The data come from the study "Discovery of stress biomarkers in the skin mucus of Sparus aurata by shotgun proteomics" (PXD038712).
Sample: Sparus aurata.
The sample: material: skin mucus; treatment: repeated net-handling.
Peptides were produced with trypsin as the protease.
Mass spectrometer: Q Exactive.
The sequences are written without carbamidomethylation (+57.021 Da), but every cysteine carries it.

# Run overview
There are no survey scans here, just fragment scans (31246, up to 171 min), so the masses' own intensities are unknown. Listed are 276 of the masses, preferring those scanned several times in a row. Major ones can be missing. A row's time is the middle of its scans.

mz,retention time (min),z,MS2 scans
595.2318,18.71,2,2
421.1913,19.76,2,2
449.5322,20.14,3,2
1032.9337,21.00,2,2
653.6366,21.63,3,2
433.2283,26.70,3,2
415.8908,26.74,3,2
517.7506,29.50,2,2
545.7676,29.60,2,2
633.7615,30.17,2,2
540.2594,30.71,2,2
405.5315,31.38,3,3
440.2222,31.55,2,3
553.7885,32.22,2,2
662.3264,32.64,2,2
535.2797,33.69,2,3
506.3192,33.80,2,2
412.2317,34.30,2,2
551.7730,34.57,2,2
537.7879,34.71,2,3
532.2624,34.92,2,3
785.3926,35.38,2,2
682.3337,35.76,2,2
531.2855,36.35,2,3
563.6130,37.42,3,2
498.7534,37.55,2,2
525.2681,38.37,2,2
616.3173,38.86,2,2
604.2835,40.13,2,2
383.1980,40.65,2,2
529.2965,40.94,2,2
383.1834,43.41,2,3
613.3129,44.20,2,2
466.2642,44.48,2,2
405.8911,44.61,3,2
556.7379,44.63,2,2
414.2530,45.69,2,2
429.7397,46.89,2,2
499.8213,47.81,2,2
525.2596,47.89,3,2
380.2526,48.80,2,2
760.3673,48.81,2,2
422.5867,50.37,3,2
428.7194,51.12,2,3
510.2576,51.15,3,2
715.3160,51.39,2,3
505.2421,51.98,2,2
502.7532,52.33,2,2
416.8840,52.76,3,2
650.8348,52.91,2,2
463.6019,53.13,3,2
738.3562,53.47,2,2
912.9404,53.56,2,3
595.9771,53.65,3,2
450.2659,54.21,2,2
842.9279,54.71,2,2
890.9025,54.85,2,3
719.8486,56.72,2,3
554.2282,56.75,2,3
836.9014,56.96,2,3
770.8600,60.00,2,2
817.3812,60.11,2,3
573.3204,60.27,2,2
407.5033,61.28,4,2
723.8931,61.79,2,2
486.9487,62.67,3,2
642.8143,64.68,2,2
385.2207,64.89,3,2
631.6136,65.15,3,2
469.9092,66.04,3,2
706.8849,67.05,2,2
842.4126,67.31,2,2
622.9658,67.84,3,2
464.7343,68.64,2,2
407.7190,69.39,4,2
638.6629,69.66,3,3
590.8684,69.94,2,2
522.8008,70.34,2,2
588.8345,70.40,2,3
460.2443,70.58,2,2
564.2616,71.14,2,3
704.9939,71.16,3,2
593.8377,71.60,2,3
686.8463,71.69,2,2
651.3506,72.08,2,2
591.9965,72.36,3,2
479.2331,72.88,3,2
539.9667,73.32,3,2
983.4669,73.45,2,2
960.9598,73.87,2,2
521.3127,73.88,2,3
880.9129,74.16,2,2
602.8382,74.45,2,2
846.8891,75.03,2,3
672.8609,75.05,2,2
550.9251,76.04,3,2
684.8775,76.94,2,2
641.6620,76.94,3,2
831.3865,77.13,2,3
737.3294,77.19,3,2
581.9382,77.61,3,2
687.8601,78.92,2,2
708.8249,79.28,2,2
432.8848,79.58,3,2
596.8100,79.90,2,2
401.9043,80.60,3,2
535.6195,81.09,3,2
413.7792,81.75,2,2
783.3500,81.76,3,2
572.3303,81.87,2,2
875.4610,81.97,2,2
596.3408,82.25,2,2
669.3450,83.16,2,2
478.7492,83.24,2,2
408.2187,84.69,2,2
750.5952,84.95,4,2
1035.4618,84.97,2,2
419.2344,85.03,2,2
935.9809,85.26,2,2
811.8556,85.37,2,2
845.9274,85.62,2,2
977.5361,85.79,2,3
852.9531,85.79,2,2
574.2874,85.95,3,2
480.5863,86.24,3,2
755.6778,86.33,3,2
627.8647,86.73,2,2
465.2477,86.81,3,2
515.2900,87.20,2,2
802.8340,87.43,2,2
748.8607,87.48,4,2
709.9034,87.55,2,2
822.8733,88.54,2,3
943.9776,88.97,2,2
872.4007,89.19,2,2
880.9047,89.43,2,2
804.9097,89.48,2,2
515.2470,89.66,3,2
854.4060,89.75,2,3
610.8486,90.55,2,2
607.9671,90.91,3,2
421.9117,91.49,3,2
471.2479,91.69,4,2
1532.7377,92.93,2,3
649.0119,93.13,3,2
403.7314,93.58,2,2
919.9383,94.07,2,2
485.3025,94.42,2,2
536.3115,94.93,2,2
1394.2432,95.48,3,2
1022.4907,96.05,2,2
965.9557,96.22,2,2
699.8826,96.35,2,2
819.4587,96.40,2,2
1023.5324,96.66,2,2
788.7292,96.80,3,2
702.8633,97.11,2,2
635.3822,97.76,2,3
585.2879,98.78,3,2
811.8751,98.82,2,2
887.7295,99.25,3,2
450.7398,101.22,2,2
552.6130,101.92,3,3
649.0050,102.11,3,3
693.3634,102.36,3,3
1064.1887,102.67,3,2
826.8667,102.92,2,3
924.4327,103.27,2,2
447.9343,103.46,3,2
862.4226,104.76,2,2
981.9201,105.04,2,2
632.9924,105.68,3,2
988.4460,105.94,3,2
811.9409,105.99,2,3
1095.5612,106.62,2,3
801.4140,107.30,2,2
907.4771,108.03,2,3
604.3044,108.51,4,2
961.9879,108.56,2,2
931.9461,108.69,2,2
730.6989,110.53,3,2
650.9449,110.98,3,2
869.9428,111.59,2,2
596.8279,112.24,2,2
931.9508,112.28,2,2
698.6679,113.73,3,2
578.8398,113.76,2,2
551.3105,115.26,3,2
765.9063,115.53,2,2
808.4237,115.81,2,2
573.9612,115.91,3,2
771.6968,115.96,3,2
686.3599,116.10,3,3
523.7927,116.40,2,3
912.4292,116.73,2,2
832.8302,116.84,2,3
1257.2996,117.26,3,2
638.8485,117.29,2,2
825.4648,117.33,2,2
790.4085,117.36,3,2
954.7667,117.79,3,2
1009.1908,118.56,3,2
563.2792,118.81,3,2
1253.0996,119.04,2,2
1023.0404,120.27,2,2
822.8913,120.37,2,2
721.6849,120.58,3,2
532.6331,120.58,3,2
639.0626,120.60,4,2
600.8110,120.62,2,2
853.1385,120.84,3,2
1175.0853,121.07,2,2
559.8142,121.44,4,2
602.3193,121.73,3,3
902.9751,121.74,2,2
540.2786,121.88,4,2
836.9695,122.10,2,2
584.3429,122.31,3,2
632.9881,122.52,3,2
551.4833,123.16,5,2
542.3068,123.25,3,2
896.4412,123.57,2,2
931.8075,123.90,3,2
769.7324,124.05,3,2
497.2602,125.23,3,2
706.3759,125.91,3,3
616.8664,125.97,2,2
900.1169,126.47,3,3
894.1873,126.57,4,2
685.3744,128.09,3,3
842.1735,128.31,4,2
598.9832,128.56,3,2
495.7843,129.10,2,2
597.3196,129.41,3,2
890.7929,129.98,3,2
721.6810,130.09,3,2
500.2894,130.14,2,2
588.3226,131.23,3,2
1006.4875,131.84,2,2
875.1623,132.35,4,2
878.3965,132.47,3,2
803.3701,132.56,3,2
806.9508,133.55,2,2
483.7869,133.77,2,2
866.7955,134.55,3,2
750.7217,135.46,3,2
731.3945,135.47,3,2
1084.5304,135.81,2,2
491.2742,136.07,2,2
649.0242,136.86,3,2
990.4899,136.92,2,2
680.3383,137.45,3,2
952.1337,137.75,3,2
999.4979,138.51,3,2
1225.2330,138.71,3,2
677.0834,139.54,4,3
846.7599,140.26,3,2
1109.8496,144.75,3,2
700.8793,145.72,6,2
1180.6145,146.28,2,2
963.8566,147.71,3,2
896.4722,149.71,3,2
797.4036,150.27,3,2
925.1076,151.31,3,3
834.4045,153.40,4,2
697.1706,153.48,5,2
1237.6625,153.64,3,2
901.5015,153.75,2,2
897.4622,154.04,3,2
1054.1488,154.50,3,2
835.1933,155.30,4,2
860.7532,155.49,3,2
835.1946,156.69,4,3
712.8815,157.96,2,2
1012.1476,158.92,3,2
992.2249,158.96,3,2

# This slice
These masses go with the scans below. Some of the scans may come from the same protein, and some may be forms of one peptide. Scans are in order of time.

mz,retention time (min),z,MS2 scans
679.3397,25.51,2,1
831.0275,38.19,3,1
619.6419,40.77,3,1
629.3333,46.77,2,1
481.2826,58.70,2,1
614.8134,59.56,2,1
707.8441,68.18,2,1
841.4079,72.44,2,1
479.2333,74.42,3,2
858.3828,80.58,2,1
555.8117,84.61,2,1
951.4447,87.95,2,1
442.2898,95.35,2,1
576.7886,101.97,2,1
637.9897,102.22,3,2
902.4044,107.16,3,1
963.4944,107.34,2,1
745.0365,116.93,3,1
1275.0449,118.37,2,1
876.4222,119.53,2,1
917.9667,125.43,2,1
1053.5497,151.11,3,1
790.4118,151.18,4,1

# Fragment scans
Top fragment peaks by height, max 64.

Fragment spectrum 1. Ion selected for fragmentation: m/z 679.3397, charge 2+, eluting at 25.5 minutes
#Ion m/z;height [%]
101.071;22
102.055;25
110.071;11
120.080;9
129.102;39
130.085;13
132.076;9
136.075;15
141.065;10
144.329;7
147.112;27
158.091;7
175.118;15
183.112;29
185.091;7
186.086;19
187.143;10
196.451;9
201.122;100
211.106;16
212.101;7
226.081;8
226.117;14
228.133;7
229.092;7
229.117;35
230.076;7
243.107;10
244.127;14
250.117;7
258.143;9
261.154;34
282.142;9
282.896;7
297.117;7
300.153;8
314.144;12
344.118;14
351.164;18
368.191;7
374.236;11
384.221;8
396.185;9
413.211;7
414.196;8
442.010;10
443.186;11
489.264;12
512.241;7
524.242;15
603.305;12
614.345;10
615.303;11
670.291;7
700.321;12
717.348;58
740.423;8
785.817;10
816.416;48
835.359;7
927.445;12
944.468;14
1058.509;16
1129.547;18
Peptide candidates:
1) EVANQVNNDINK (0.99)
Fragment annotation: a2 201.12, y6 717.35, y7 816.42, y1-H2O 129.10, b2 229.12, y2 261.15, y1 147.11, a1 102.06, Imm-Q 101.07, internal AN 186.09, y10 1129.55, y9 1058.51, b2-H2O 211.11, b5-H2O 524.24, y8 944.47, y2-NH3 244.13, internal NND 344.12, y1-NH3 130.09, y5 603.31, y4 489.26, y6-NH3 700.32, y8-NH3 927.45, internal ANQ 314.14, y3 374.24, internal VNND 443.19, internal NQ 243.11, b4-H2O 396.19, b3-H2O 282.14, b3 300.15, b4 414.20, internal AN-CO 158.09, internal VANQ 413.21, internal ND 230.08, internal NN 229.09, internal QV 228.13

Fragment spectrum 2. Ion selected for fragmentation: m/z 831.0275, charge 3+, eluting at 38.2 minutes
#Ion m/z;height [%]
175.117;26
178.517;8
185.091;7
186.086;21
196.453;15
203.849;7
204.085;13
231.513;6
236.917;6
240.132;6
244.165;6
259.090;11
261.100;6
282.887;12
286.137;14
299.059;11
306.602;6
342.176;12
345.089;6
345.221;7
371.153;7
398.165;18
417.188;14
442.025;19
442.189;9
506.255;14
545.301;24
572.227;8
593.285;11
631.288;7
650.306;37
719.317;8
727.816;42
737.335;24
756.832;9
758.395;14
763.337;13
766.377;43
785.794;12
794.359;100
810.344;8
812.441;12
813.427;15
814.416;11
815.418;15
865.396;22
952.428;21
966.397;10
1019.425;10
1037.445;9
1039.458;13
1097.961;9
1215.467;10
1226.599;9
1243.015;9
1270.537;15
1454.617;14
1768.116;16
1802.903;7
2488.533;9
Peptide candidates:
1) GVEEYSTEAAPSSGSSSAGSGSTTER (0.99)
Fragment annotation: y8 794.36, y16^2 727.82, y6 650.31, y1 175.12, y7 737.34, y9 865.40, y10 952.43, y14 1270.54, y16 1454.62, b3 286.14, y4 506.26, y17^2 763.34, y11 1039.46, y5 593.29, internal EE 259.09, b9 966.40, b10-H2O 1019.43, b10 1037.45, internal PS 185.09, internal AAP 240.13

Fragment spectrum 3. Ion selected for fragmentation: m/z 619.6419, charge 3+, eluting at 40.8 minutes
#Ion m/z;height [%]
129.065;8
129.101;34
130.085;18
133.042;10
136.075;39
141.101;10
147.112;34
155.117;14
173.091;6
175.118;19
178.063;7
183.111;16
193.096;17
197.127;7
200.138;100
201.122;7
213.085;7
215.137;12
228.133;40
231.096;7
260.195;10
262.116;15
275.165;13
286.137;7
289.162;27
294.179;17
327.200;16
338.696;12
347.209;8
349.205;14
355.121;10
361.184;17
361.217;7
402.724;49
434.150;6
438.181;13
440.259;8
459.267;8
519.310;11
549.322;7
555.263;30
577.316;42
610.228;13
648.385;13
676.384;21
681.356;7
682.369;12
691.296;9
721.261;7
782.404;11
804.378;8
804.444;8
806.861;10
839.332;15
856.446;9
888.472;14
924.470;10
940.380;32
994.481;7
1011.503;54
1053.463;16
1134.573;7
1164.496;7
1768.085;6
Peptide candidates:
1) RPVSHVQITTQGDCMK (0.99)
Fragment annotation: b7^2 402.72, b5 577.32, y1-H2O 129.10, y1 147.11, y8 940.38, b5^2 289.16, b6 676.38, y1-NH3 130.09, y9 1053.46, y7 839.33, y5 610.23, y3 438.18, a6 648.39, b6^2 338.70, Imm-C(cam) 133.04, b8^2 459.27, b4 440.26, b7 804.44, a5 549.32, y10-NH3 1164.50, y6-NH3 721.26
Further peaks fit a co-eluting peptide: NISNQYGITTK [z=2] - b2 228.13, y3 349.21, y5 519.31, y6 682.37, y8 924.47, y9 1011.50

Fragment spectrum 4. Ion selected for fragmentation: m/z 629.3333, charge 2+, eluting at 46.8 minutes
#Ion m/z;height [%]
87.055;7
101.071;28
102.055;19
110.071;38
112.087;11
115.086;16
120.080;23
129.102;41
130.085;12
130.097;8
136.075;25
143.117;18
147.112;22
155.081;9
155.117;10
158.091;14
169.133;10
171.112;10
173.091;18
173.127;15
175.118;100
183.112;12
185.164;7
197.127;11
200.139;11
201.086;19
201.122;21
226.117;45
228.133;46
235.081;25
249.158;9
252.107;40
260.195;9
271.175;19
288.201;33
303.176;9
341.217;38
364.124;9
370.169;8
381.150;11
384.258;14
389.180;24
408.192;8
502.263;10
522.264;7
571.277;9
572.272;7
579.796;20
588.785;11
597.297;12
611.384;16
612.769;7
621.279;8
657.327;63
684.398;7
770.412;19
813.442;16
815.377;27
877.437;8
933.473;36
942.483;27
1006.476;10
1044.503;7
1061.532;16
Peptide candidates:
1) VPQYLPQEQR (0.99)
Fragment annotation: y1 175.12, y5 657.33, y7 933.47, Imm-Q 101.07, Imm-Y 136.08, internal PQY 389.18, y9^2 579.80, Imm-E 102.06, y6 770.41, y8 1061.53, y1-NH3 158.09, b2 197.13, Imm-R-NH3 112.09, internal PQYL 502.26, a2 169.13, y9-NH3^2 571.28, y2 303.18, y8-H2O^2 522.26, y8-NH3 1044.50

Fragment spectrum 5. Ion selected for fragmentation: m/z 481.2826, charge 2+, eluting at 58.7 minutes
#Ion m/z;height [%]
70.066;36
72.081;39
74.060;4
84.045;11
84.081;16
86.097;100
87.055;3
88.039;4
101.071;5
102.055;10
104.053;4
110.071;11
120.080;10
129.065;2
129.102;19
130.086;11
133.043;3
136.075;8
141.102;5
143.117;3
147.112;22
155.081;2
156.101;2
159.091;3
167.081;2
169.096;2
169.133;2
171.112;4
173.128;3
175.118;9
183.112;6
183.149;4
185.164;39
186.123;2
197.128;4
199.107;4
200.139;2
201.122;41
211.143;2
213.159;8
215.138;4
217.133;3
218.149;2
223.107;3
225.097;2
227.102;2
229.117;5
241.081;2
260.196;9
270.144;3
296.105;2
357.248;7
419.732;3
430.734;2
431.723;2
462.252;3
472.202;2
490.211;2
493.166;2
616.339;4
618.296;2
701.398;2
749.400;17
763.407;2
Peptide candidates:
1) LVSSLSDLK (0.98)
Fragment annotation: Imm-L/I 86.10, internal SL 201.12, a2 185.16, Imm-V 72.08, y1 147.11, y1-H2O 129.10, y7 749.40, Imm-K-NH3 84.08, y1-NH3 130.09, y2 260.20, b2 213.16, internal SL-H2O 183.11, internal DL 229.12, Imm-D 88.04, internal SL-CO 173.13, y4 462.25

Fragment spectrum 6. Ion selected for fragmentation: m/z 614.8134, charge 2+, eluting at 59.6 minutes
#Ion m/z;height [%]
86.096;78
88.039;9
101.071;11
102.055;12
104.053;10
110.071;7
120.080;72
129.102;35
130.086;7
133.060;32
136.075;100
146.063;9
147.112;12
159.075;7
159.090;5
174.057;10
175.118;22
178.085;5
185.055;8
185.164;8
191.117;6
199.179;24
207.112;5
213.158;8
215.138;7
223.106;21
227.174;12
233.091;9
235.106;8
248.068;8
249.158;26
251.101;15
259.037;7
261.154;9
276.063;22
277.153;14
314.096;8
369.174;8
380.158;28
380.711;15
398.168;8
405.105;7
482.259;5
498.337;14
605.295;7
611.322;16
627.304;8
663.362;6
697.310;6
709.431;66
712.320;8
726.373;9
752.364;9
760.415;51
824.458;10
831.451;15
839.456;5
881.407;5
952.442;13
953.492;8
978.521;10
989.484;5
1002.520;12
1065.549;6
Peptide candidates:
1) YSFAPSTTINK (0.99)
Fragment annotation: Imm-Y 136.08, Imm-L/I 86.10, Imm-F 120.08, y7 760.42, y1-H2O 129.10, b3-H2O 380.16, a2 223.11, b2 251.10, y8 831.45, y7^2 380.71, y1 147.11, y9 978.52, y2 261.15, b2-H2O 233.09, internal SF 235.11, b3 398.17, internal TI 215.14, y1-NH3 130.09, y6 663.36, y10 1065.55, internal SF-CO 207.11
Further peaks fit a co-eluting peptide: DCEDPNPLIR [z=2] - y1 175.12, b2 276.06, b3 405.11, y4 498.34, y6 709.43, y7 824.46, y8 953.49

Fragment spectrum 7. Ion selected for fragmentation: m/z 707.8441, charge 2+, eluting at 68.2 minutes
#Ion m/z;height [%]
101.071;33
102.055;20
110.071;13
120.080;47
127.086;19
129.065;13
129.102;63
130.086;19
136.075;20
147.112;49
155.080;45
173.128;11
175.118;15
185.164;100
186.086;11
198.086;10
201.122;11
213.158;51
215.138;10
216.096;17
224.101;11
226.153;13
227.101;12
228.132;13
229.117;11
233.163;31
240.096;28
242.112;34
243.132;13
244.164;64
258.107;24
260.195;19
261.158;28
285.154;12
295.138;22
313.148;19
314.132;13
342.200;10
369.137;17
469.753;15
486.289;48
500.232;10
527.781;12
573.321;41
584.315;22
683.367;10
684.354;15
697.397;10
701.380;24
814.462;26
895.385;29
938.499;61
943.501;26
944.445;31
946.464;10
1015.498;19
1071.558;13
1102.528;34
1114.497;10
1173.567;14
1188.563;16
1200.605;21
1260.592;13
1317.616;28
Peptide candidates:
1) PGSASASCLGPWPK (0.99)
Fragment annotation: y2 244.16, y1-H2O 129.10, y1 147.11, b2 155.08, b3 242.11, y10 1102.53, y13 1317.62, b4-H2O 295.14, y5 584.32, y9 1015.50, b4 313.15, y1-NH3 130.09, a2 127.09, internal GSA 216.10, y11 1173.57, y2-H2O 226.15, y12 1260.59, a4 285.15, b3-H2O 224.10, internal GSA-H2O 198.09, y6 697.40

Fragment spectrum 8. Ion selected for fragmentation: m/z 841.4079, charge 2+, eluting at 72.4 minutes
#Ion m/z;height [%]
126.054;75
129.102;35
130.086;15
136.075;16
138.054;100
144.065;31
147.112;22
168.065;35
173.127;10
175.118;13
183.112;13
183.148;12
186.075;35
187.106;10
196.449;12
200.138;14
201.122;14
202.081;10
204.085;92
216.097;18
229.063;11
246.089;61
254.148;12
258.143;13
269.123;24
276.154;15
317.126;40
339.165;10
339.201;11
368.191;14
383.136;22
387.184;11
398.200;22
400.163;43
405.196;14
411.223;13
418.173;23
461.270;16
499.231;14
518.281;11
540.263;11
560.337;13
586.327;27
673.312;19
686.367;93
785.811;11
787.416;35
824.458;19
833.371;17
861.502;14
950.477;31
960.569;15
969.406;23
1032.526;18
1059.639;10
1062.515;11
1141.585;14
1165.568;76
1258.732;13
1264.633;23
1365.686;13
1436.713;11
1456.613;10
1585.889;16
Peptide candidates:
1) MNATVSQYTPALEEK (0.99)
Fragment annotation: y6 686.37, y10 1165.57, b2 246.09, b4-H2O 400.16, b3 317.13, y7 787.42, y1-H2O 129.10, y8 950.48, y11 1264.63, b4 418.17, y1 147.11, Imm-Y 136.08, y2 276.15, y1-NH3 130.09, b5-H2O 499.23, y3 405.20, y2-H2O 258.14, y12 1365.69, internal PALE 411.22, internal PALEE 540.26, y3-H2O 387.18, b2-NH3 229.06, y4 518.28, y13 1436.71

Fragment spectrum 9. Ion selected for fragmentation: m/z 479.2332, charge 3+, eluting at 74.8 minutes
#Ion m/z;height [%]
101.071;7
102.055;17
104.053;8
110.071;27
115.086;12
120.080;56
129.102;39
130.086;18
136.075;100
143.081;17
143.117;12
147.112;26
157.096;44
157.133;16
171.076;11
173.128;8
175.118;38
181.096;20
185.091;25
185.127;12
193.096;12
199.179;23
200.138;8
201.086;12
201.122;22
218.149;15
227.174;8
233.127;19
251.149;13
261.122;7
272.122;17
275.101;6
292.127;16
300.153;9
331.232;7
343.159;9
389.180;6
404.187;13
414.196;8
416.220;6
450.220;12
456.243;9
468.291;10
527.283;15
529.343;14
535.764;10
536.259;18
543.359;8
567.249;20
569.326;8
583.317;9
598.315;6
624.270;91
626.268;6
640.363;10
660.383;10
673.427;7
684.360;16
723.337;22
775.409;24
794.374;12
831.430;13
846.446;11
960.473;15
Peptide candidates:
1) SPYQEFTDHLAK (0.99)
Fragment annotation: Imm-Y 136.08, Imm-F 120.08, a2 157.10, y1-H2O 129.10, Imm-H 110.07, y1 147.11, b2 185.09, y2-NH3 201.12, y9-NH3^2 536.26, y1-NH3 130.09, Imm-E 102.06, y6 684.36, y2 218.15, y8 960.47, y7 831.43, y11^3 450.22, y4 468.29, y9-H2O^2 535.76, y5 583.32, y2-H2O 200.14, Imm-Q 101.07, y3 331.23, y7^2 416.22, internal PYQ 389.18
Further peaks fit a co-eluting peptide: LLAAEAAAVGYNDR [z=3] - y1 175.12, b2 227.17, y3 404.19, y4 567.25, b6 569.33, y5 624.27, b7 640.36, y6 723.34, y7 794.37

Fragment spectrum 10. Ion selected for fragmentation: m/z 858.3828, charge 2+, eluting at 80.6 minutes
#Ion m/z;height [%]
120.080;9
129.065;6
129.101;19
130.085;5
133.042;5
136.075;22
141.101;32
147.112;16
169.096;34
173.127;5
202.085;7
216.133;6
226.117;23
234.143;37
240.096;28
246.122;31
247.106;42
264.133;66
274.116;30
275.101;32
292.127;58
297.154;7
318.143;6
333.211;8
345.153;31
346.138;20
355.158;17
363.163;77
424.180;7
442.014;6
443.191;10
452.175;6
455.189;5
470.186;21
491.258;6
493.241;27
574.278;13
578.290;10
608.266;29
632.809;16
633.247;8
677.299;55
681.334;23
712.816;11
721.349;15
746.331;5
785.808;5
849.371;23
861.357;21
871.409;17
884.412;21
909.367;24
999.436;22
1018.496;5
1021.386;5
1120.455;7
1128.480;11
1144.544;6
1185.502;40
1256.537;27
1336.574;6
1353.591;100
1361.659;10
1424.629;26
Peptide candidates:
1) QYAPAGEDYLDCVSK (0.99)
Fragment annotation: y12 1353.59, b3 363.16, a2 264.13, b2 292.13, y12^2 677.30, y10 1185.50, y2 234.14, internal AP 169.10, b2-NH3 275.10, internal AP-CO 141.10, b3-H2O 345.15, b2-H2O 274.12, y5 608.27, y11 1256.54, y4 493.24, y13 1424.63, internal PAG 226.12, precursor-H2O^2 849.37, Imm-Y 136.08, y8 999.44, y7 884.41, internal PAGED 470.19, b3-NH3 346.14, y1-H2O 129.10, internal PAGE 355.16, y1 147.11, y6 721.35, y9 1128.48, y13^2 712.82, b4-NH3 443.19, internal PAGEDY 633.25, y3 333.21, internal APAG 297.15, internal AG 129.07, y2-H2O 216.13, y12-NH3 1336.57, Imm-C(cam) 133.04, y1-NH3 130.09

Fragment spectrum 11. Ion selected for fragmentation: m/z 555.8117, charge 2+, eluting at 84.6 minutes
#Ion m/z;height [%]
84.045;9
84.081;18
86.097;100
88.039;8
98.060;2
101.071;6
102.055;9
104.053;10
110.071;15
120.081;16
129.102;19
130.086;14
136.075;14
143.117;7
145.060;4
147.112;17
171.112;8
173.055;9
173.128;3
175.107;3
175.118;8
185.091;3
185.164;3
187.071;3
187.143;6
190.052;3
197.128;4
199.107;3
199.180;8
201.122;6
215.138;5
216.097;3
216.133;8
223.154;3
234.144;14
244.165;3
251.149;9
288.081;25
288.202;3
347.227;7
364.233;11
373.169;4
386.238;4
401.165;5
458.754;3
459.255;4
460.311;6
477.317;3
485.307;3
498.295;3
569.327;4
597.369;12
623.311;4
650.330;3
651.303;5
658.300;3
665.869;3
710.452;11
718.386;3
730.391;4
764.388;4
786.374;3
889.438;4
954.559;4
Peptide candidates:
1) DGDIIHILSK (0.99)
Fragment annotation: Imm-L/I 86.10, b3 288.08, y1-H2O 129.10, Imm-K-NH3 84.08, y1 147.11, Imm-H 110.07, y2 234.14, y1-NH3 130.09, y5 597.37, y6 710.45, internal IIH 364.23, internal IH 251.15, b2 173.06, y2-H2O 216.13, a1 88.04, y3 347.23, internal LS 201.12, y4 460.31, b6 651.30, b4 401.17, a2 145.06, a4 373.17, a6 623.31, b7 764.39, internal IH-CO 223.15, internal LS-CO 173.13, y9^2 498.30, internal IIHI 477.32

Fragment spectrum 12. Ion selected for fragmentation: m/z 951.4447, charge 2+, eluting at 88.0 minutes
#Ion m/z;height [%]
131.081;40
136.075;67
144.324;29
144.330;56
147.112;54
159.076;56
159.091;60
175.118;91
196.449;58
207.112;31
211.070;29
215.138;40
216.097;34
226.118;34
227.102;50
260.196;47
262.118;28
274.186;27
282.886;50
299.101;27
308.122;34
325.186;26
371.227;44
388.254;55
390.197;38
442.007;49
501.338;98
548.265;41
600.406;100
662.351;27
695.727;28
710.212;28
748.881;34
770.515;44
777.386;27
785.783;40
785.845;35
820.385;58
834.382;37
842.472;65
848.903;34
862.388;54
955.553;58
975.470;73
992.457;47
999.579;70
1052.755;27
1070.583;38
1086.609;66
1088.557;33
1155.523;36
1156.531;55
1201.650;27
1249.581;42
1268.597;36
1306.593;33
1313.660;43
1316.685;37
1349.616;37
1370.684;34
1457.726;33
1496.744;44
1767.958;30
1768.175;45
Peptide candidates:
1) WEESGPQIIDQSEEVR (0.99)
Fragment annotation: y1 175.12, y8 975.47, Imm-W 159.09, y7 862.39, y11 1313.66, b10 1155.52, y12 1370.68, y13 1457.73, y9 1088.56, y2 274.19

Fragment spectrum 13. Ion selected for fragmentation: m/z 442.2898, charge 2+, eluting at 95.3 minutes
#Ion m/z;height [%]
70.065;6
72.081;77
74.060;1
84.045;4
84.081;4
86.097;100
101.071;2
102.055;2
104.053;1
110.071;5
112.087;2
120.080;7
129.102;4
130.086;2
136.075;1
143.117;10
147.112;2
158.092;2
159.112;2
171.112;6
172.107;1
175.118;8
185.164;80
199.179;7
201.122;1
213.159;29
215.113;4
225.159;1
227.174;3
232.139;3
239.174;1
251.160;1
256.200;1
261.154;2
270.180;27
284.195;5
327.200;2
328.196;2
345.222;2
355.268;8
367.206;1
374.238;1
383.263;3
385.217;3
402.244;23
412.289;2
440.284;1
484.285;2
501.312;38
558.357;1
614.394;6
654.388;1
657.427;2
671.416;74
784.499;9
Peptide candidates:
1) VLGIVGLGR (0.99)
Fragment annotation: Imm-L/I 86.10, a2 185.16, Imm-V 72.08, y7 671.42, y5 501.31, b2 213.16, b3 270.18, y4 402.24, internal LG-CO 143.12, y8 784.50, a4 355.27, y1 175.12, internal LG 171.11, y6 614.39, internal LGI 284.20, y2-NH3 215.11, y4-NH3 385.22, y2 232.14, b4 383.26, y1-NH3 158.09, internal GIVG 327.20, Imm-R-NH3 112.09, y3 345.22, y5-NH3 484.29, y3-NH3 328.20, y7-NH3 654.39, y5^2 251.16

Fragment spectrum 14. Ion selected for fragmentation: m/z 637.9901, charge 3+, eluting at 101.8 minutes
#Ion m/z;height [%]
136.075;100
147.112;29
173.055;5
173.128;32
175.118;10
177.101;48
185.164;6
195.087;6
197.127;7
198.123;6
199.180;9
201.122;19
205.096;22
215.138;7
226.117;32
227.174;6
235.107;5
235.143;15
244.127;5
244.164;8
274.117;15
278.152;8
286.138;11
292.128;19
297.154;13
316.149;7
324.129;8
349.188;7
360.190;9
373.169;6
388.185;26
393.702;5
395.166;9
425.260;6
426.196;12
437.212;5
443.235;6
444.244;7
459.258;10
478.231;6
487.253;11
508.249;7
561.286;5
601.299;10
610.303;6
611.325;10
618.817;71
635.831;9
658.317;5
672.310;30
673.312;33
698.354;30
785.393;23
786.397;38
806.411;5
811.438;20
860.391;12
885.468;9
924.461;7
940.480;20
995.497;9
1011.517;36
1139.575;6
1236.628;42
Peptide candidates:
1) GFSLDGVPQAEISGEHLR (0.99)
Fragment annotation: y11^2 618.82, a2 177.10, y11 1236.63, y9 1011.52, y6 698.35, b2 205.10, y7 811.44, y8 940.48, b3 292.13, b3-H2O 274.12, internal PQA 297.15, internal PQAE 426.20, internal LDG 286.14, y5 611.33, y1 175.12, internal GEH 324.13, internal SLD 316.15, y3 425.26, internal SLDG 373.17, y10 1139.58, y11-NH3^2 610.30, internal GEHL 437.21, y10-H2O^2 561.29, b7-H2O 658.32

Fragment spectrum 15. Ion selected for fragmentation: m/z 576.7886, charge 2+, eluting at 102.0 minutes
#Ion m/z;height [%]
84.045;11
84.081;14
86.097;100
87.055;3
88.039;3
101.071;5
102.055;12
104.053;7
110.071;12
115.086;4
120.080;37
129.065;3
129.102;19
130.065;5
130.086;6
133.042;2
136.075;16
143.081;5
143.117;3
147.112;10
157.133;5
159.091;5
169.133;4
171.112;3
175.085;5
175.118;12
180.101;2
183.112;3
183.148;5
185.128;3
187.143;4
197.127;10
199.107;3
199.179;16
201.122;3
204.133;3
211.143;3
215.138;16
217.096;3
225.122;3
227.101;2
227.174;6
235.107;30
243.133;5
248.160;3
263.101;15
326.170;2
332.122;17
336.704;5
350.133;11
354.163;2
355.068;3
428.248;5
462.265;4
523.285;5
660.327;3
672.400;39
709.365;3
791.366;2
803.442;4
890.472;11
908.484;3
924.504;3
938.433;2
Peptide candidates:
1) DFSMPLTVSR (0.99)
Fragment annotation: Imm-L/I 86.10, y6 672.40, Imm-F 120.08, a2 235.11, b3-H2O 332.12, internal LT 215.14, b2 263.10, y1 175.12, b3 350.13, y8 890.47, internal LT-H2O 197.13, Imm-M 104.05, y6^2 336.70, internal PL-CO 183.15, y7 803.44, y4 462.27, internal LT-CO 187.14, internal TV 201.12, a1 88.04, internal PL 211.14, internal TV-H2O 183.11

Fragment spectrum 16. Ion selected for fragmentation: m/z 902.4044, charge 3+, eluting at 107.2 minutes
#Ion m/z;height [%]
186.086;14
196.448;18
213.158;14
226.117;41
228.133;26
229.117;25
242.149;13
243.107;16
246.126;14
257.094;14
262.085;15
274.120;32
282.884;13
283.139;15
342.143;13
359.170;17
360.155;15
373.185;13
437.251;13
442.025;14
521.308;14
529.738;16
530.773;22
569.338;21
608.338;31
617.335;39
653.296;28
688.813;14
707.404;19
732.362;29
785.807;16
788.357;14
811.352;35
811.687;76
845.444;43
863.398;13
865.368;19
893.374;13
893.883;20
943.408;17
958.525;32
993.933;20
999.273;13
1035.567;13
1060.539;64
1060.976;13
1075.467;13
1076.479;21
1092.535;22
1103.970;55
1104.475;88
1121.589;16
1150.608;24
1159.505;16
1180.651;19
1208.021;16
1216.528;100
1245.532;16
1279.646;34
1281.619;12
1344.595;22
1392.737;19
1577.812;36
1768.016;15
Peptide candidates:
1) ICPQGYTCCTSGMEDELATLSRR (0.90)
Fragment annotation: y21^2 1216.53, y19^2 isotope 1104.48, y21^3 isotope 811.69, y19^2 1103.97, y21^3 811.35, b2 274.12, y17^2 993.93, y16^2 943.41, y21-NH3^2 1208.02, a2 246.13, y15^2 863.40, y18^2 1075.47
Further peaks fit a co-eluting peptide: VQGGALEDSQLVSGVAFK [z=2] - b2 228.13, y5 521.31, y6 608.34, y7 707.40, y11 1150.61, y12 1279.65, y13 1392.74, y16 1577.81

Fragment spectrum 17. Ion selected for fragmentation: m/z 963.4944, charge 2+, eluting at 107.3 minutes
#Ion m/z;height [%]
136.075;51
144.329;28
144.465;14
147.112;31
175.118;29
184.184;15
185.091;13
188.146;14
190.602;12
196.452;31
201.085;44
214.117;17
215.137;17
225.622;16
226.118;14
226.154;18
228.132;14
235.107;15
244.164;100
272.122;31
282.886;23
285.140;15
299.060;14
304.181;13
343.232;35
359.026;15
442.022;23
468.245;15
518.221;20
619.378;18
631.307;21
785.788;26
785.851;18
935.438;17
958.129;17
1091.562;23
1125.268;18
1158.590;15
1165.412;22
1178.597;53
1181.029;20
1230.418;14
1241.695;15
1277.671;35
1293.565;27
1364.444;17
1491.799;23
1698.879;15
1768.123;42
Peptide candidates:
1) AEAYTLVSTDQQYLVPK (0.99)
Fragment annotation: y2 244.16, y10 1178.60, Imm-Y 136.08, b2 201.09, y11 1277.67, y3 343.23, b3 272.12, y1 147.11, y13 1491.80, y9 1091.56, b6-H2O 631.31, b5-H2O 518.22, y5 619.38, y2-H2O 226.15, internal TL 215.14, internal AY 235.11

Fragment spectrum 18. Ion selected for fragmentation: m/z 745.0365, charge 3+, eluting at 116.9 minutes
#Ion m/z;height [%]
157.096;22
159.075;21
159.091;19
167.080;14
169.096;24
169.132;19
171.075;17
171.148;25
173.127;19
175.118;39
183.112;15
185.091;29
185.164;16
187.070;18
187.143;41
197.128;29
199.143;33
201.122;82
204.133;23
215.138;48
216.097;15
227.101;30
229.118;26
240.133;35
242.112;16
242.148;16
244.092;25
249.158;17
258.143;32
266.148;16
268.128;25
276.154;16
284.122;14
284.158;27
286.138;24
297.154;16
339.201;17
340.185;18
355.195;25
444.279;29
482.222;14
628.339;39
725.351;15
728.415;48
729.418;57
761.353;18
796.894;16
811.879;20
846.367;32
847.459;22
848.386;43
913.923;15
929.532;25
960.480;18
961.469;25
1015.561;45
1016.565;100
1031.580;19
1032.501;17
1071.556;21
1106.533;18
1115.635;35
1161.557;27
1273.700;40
Peptide candidates:
1) ADPSTITVSSLEAISAAHGYDK (0.90)
Fragment annotation: y8 848.39, y11 1161.56, y9 961.47, a2 159.08, b2 187.07, y7 761.35, y10 1032.50, b3 284.12, y4 482.22

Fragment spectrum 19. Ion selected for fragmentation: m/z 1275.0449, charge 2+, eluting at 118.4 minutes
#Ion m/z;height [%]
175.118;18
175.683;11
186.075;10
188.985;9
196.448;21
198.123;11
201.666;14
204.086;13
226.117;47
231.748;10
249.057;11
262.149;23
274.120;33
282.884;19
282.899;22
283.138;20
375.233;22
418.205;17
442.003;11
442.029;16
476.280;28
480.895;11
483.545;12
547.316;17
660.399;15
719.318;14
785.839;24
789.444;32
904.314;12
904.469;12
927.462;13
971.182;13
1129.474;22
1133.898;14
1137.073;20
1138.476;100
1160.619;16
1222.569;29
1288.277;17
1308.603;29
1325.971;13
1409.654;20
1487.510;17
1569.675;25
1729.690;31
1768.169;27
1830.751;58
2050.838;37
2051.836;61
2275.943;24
Peptide candidates:
1) ICPQGYTCCTSGMEDELATLSR (0.99)
Fragment annotation: y20^2 1138.48, y18 isotope 2051.84, y16 1830.75, internal PQ 226.12, y18 2050.84, b2 274.12, y7 789.44, y12 1308.60, y4 476.28, y14 1569.68, y20 2275.94, y2 262.15, y20-H2O^2 1129.47, y3 375.23, internal PQG 283.14, y13 1409.65, y1 175.12, y5 547.32, y6 660.40, b6 719.32, y8 904.47, internal PQ-CO 198.12

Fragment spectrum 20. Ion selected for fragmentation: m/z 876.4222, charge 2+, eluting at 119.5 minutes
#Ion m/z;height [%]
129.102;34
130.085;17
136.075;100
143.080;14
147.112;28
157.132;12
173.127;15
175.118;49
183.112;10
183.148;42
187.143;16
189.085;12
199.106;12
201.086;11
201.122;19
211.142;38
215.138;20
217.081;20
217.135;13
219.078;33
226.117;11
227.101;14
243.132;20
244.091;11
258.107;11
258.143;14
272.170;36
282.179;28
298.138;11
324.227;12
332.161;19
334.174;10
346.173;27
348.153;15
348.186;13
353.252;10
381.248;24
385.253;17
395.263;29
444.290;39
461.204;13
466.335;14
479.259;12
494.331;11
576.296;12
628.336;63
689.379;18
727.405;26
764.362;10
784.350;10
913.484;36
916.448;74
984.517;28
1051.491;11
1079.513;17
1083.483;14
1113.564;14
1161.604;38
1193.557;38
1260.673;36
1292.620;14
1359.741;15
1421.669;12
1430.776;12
Peptide candidates:
1) AEFYQEAWVPEAVGR (0.99)
Fragment annotation: Imm-Y 136.08, y6 628.34, y1 175.12, y8 913.48, y9 984.52, y7 727.41, b3 348.15, y10 1113.56, b2 201.09, internal PEA 298.14

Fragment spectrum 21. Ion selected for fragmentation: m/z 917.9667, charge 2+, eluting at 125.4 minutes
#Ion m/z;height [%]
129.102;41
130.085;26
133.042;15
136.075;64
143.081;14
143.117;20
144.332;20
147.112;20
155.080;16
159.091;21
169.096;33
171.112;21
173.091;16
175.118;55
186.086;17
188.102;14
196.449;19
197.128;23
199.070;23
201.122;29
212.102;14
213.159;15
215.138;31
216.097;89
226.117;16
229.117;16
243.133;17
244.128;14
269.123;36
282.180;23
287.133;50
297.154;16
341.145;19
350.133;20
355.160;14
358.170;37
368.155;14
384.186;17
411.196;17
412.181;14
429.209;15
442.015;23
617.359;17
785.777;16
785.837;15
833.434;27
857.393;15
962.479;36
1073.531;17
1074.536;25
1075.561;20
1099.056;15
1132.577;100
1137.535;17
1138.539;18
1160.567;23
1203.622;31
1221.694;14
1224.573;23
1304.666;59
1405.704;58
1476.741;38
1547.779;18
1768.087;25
Peptide candidates:
1) NTAAATTAGLESELESLR picked at isotope +1 (0.99)
Fragment annotation: y10 1132.58, b2 216.10, y12 1304.67, y13 1405.70, y1 175.12, b3 287.13, y14 1476.74, b4 358.17, b3-H2O 269.12, y8 962.48, internal LE-CO 215.14, y11 1203.62, internal SL 201.12, y7 833.43, b2-NH3 199.07, internal GL 171.11, internal GL-CO 143.12, y9 1075.56, b4-NH3 341.15, y15 1547.78, b5-H2O 411.20, y5 617.36, internal LE 243.13, internal TAA-H2O 226.12, internal TA-H2O 155.08, internal TA 173.09, b5 429.21, a2 188.10, internal AA 143.08, internal TAA 244.13, b5-NH3 412.18

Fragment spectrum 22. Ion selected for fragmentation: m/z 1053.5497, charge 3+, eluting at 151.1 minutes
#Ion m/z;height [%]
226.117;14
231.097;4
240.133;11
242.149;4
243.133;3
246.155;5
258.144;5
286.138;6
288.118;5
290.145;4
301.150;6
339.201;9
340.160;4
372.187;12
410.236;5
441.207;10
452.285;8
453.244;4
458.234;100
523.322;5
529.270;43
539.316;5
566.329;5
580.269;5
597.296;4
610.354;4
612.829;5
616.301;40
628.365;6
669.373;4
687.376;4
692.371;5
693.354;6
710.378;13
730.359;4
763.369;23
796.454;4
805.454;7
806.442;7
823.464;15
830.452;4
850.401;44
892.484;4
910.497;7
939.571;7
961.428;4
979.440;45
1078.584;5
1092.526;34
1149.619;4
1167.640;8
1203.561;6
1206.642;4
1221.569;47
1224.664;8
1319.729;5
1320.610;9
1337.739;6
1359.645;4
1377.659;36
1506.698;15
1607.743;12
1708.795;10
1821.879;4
Peptide candidates:
1) ASVNPQLLSSVAGLLTTEGVEIESFSAPADR (0.99)
Fragment annotation: y4 458.23, y11 1221.57, y9 979.44, y8 850.40, y5 529.27, y6 616.30, y13 1377.66, y10 1092.53, y7 763.37, y14 1506.70, b8 823.46, internal PQ 226.12, b7 710.38, y15 1607.74, b4 372.19, b3-H2O 240.13, y16 1708.80, y4-NH3 441.21, internal PQL 339.20, b12 1167.64, internal PQLL 452.29, b8-NH3 806.44, b8-H2O 805.45, b9 910.50, b7-NH3 693.35, b14 1337.74, internal SVN 301.15, y11-H2O 1203.56, internal EGV 286.14, b3 258.14, b14-H2O 1319.73, b7-H2O 692.37, b11-H2O 1078.58, internal TEG 288.12, internal PQLLS 539.32, b6-NH3 580.27, y9-H2O 961.43, y2 290.15, b13-H2O 1206.64, b6 597.30, y13-H2O 1359.65, b9-H2O 892.48, internal QL 242.15, internal NPQL 453.24, internal TE 231.10, y17 1821.88, b12-H2O 1149.62, internal NPQ 340.16, internal EI 243.13

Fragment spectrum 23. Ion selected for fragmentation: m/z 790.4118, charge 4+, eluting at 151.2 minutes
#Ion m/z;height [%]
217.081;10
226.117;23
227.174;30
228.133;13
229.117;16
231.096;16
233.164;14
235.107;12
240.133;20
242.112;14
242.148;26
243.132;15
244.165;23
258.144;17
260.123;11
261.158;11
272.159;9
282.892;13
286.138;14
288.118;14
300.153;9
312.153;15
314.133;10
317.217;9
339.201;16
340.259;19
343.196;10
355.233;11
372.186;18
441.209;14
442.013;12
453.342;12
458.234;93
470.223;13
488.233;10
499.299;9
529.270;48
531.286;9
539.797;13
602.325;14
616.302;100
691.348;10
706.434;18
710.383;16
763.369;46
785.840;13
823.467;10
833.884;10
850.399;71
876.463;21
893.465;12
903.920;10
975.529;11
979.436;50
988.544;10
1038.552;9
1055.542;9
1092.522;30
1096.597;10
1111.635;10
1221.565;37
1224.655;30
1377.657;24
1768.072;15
The same neutral mass as scan 22, at another charge and at about the same time. Recurring here: that scan's y5, y6, y7, y8, y9, y10, y11 and y13.
Peptide candidates:
1) ASVNPQLLSSVAGLLTTEGVEIESFSAPADR (0.99)
Fragment annotation: y6 616.30, y4 458.23, y8 850.40, y9 979.44, y5 529.27, y7 763.37, y11 1221.57, b13 1224.66, internal LL 227.17, y10 1092.52, internal QL 242.15, y13 1377.66, internal PQ 226.12, b3-H2O 240.13, b4 372.19, b3 258.14, internal TE 231.10, internal VE 229.12, b7 710.38, internal PQL 339.20, internal EI 243.13, y4-NH3 441.21, internal EGV 286.14, internal TEG 288.12, internal VAG 228.13, internal SF 235.11, b9-NH3 893.47, internal QLL 355.23, b11 1096.60, internal ES 217.08, b8 823.47

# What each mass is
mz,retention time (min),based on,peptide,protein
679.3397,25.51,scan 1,EVANQVNNDINK,POLR1A
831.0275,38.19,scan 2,GVEEYSTEAAPSSGSSSAGSGSTTER,WAPL
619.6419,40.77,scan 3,RPVSHVQITTQGDCMK,PHGDH
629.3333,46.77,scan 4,VPQYLPQEQR,WAPL
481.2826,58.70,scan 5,LVSSLSDLK,HMGCS1
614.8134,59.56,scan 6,YSFAPSTTINK,PDLIM7
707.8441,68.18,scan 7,PGSASASCLGPWPK,HMGCS1
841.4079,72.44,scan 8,MNATVSQYTPALEEK,nup214
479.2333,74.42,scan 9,SPYQEFTDHLAK,RPS2
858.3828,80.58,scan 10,QYAPAGEDYLDCVSK,GPC1
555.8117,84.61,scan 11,DGDIIHILSK,CD2AP
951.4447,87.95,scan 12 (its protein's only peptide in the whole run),WEESGPQIIDQSEEVR,MAD2L1 (rests on one peptide)
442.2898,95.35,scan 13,VLGIVGLGR,PHGDH
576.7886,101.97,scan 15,DFSMPLTVSR,PDLIM7
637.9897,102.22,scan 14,GFSLDGVPQAEISGEHLR,GPC1
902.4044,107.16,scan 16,ICPQGYTCCTSGMEDELATLSRR,GPC1
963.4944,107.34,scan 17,AEAYTLVSTDQQYLVPK,POLR1A
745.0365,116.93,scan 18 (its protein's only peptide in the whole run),ADPSTITVSSLEAISAAHGYDK,UBC core domain-containing protein (A0A671TNC2) (rests on one peptide)
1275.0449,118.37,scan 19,ICPQGYTCCTSGMEDELATLSR,GPC1
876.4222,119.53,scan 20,AEFYQEAWVPEAVGR,SMARCD2
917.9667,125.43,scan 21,NTAAATTAGLESELESLR picked at isotope +1,nup214
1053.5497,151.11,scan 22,ASVNPQLLSSVAGLLTTEGVEIESFSAPADR,PHGDH
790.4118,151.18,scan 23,ASVNPQLLSSVAGLLTTEGVEIESFSAPADR,PHGDH

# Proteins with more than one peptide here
- Scans 1 and 17: 2 peptides of DNA-directed RNA polymerase subunit (POLR1A, A0A671WQG1). These scans cover residues 593-609 and 854-865 of its 1653 residues.
- Scans 2 and 4: 2 peptides of WAPL cohesin release factor (WAPL, A0A671Y506). These scans cover residues 370-395 and 1063-1072 of its 1290 residues.
- Scans 3, 13, 22 and 23: 3 peptides of D-3-phosphoglycerate dehydrogenase (PHGDH, A0A671YUI3). These scans cover residues 147-155, 351-366 and 466-496 of its 528 residues.
- Scans 5 and 7: 2 peptides of Hydroxymethylglutaryl-CoA synthase (HMGCS1, A0A671Y689). These scans cover residues 2-15 and 402-410 of its 515 residues.
- Scans 6 and 15: 2 peptides of PDZ and LIM domain protein 7 (PDLIM7, A0A671UTD6). These scans cover residues 23-32 and 84-94 of its 392 residues.
- Scans 8 and 21: 2 peptides of Nuclear pore complex protein Nup214 (nup214, A0A671VCC1). These scans cover residues 208-222 and 760-777 of its 1706 residues.
- Scans 10, 14, 16 and 19: 4 peptides of Glypican-1 (GPC1, A0A671XN67). These scans cover residues 41-81 and 179-193 of its 551 residues.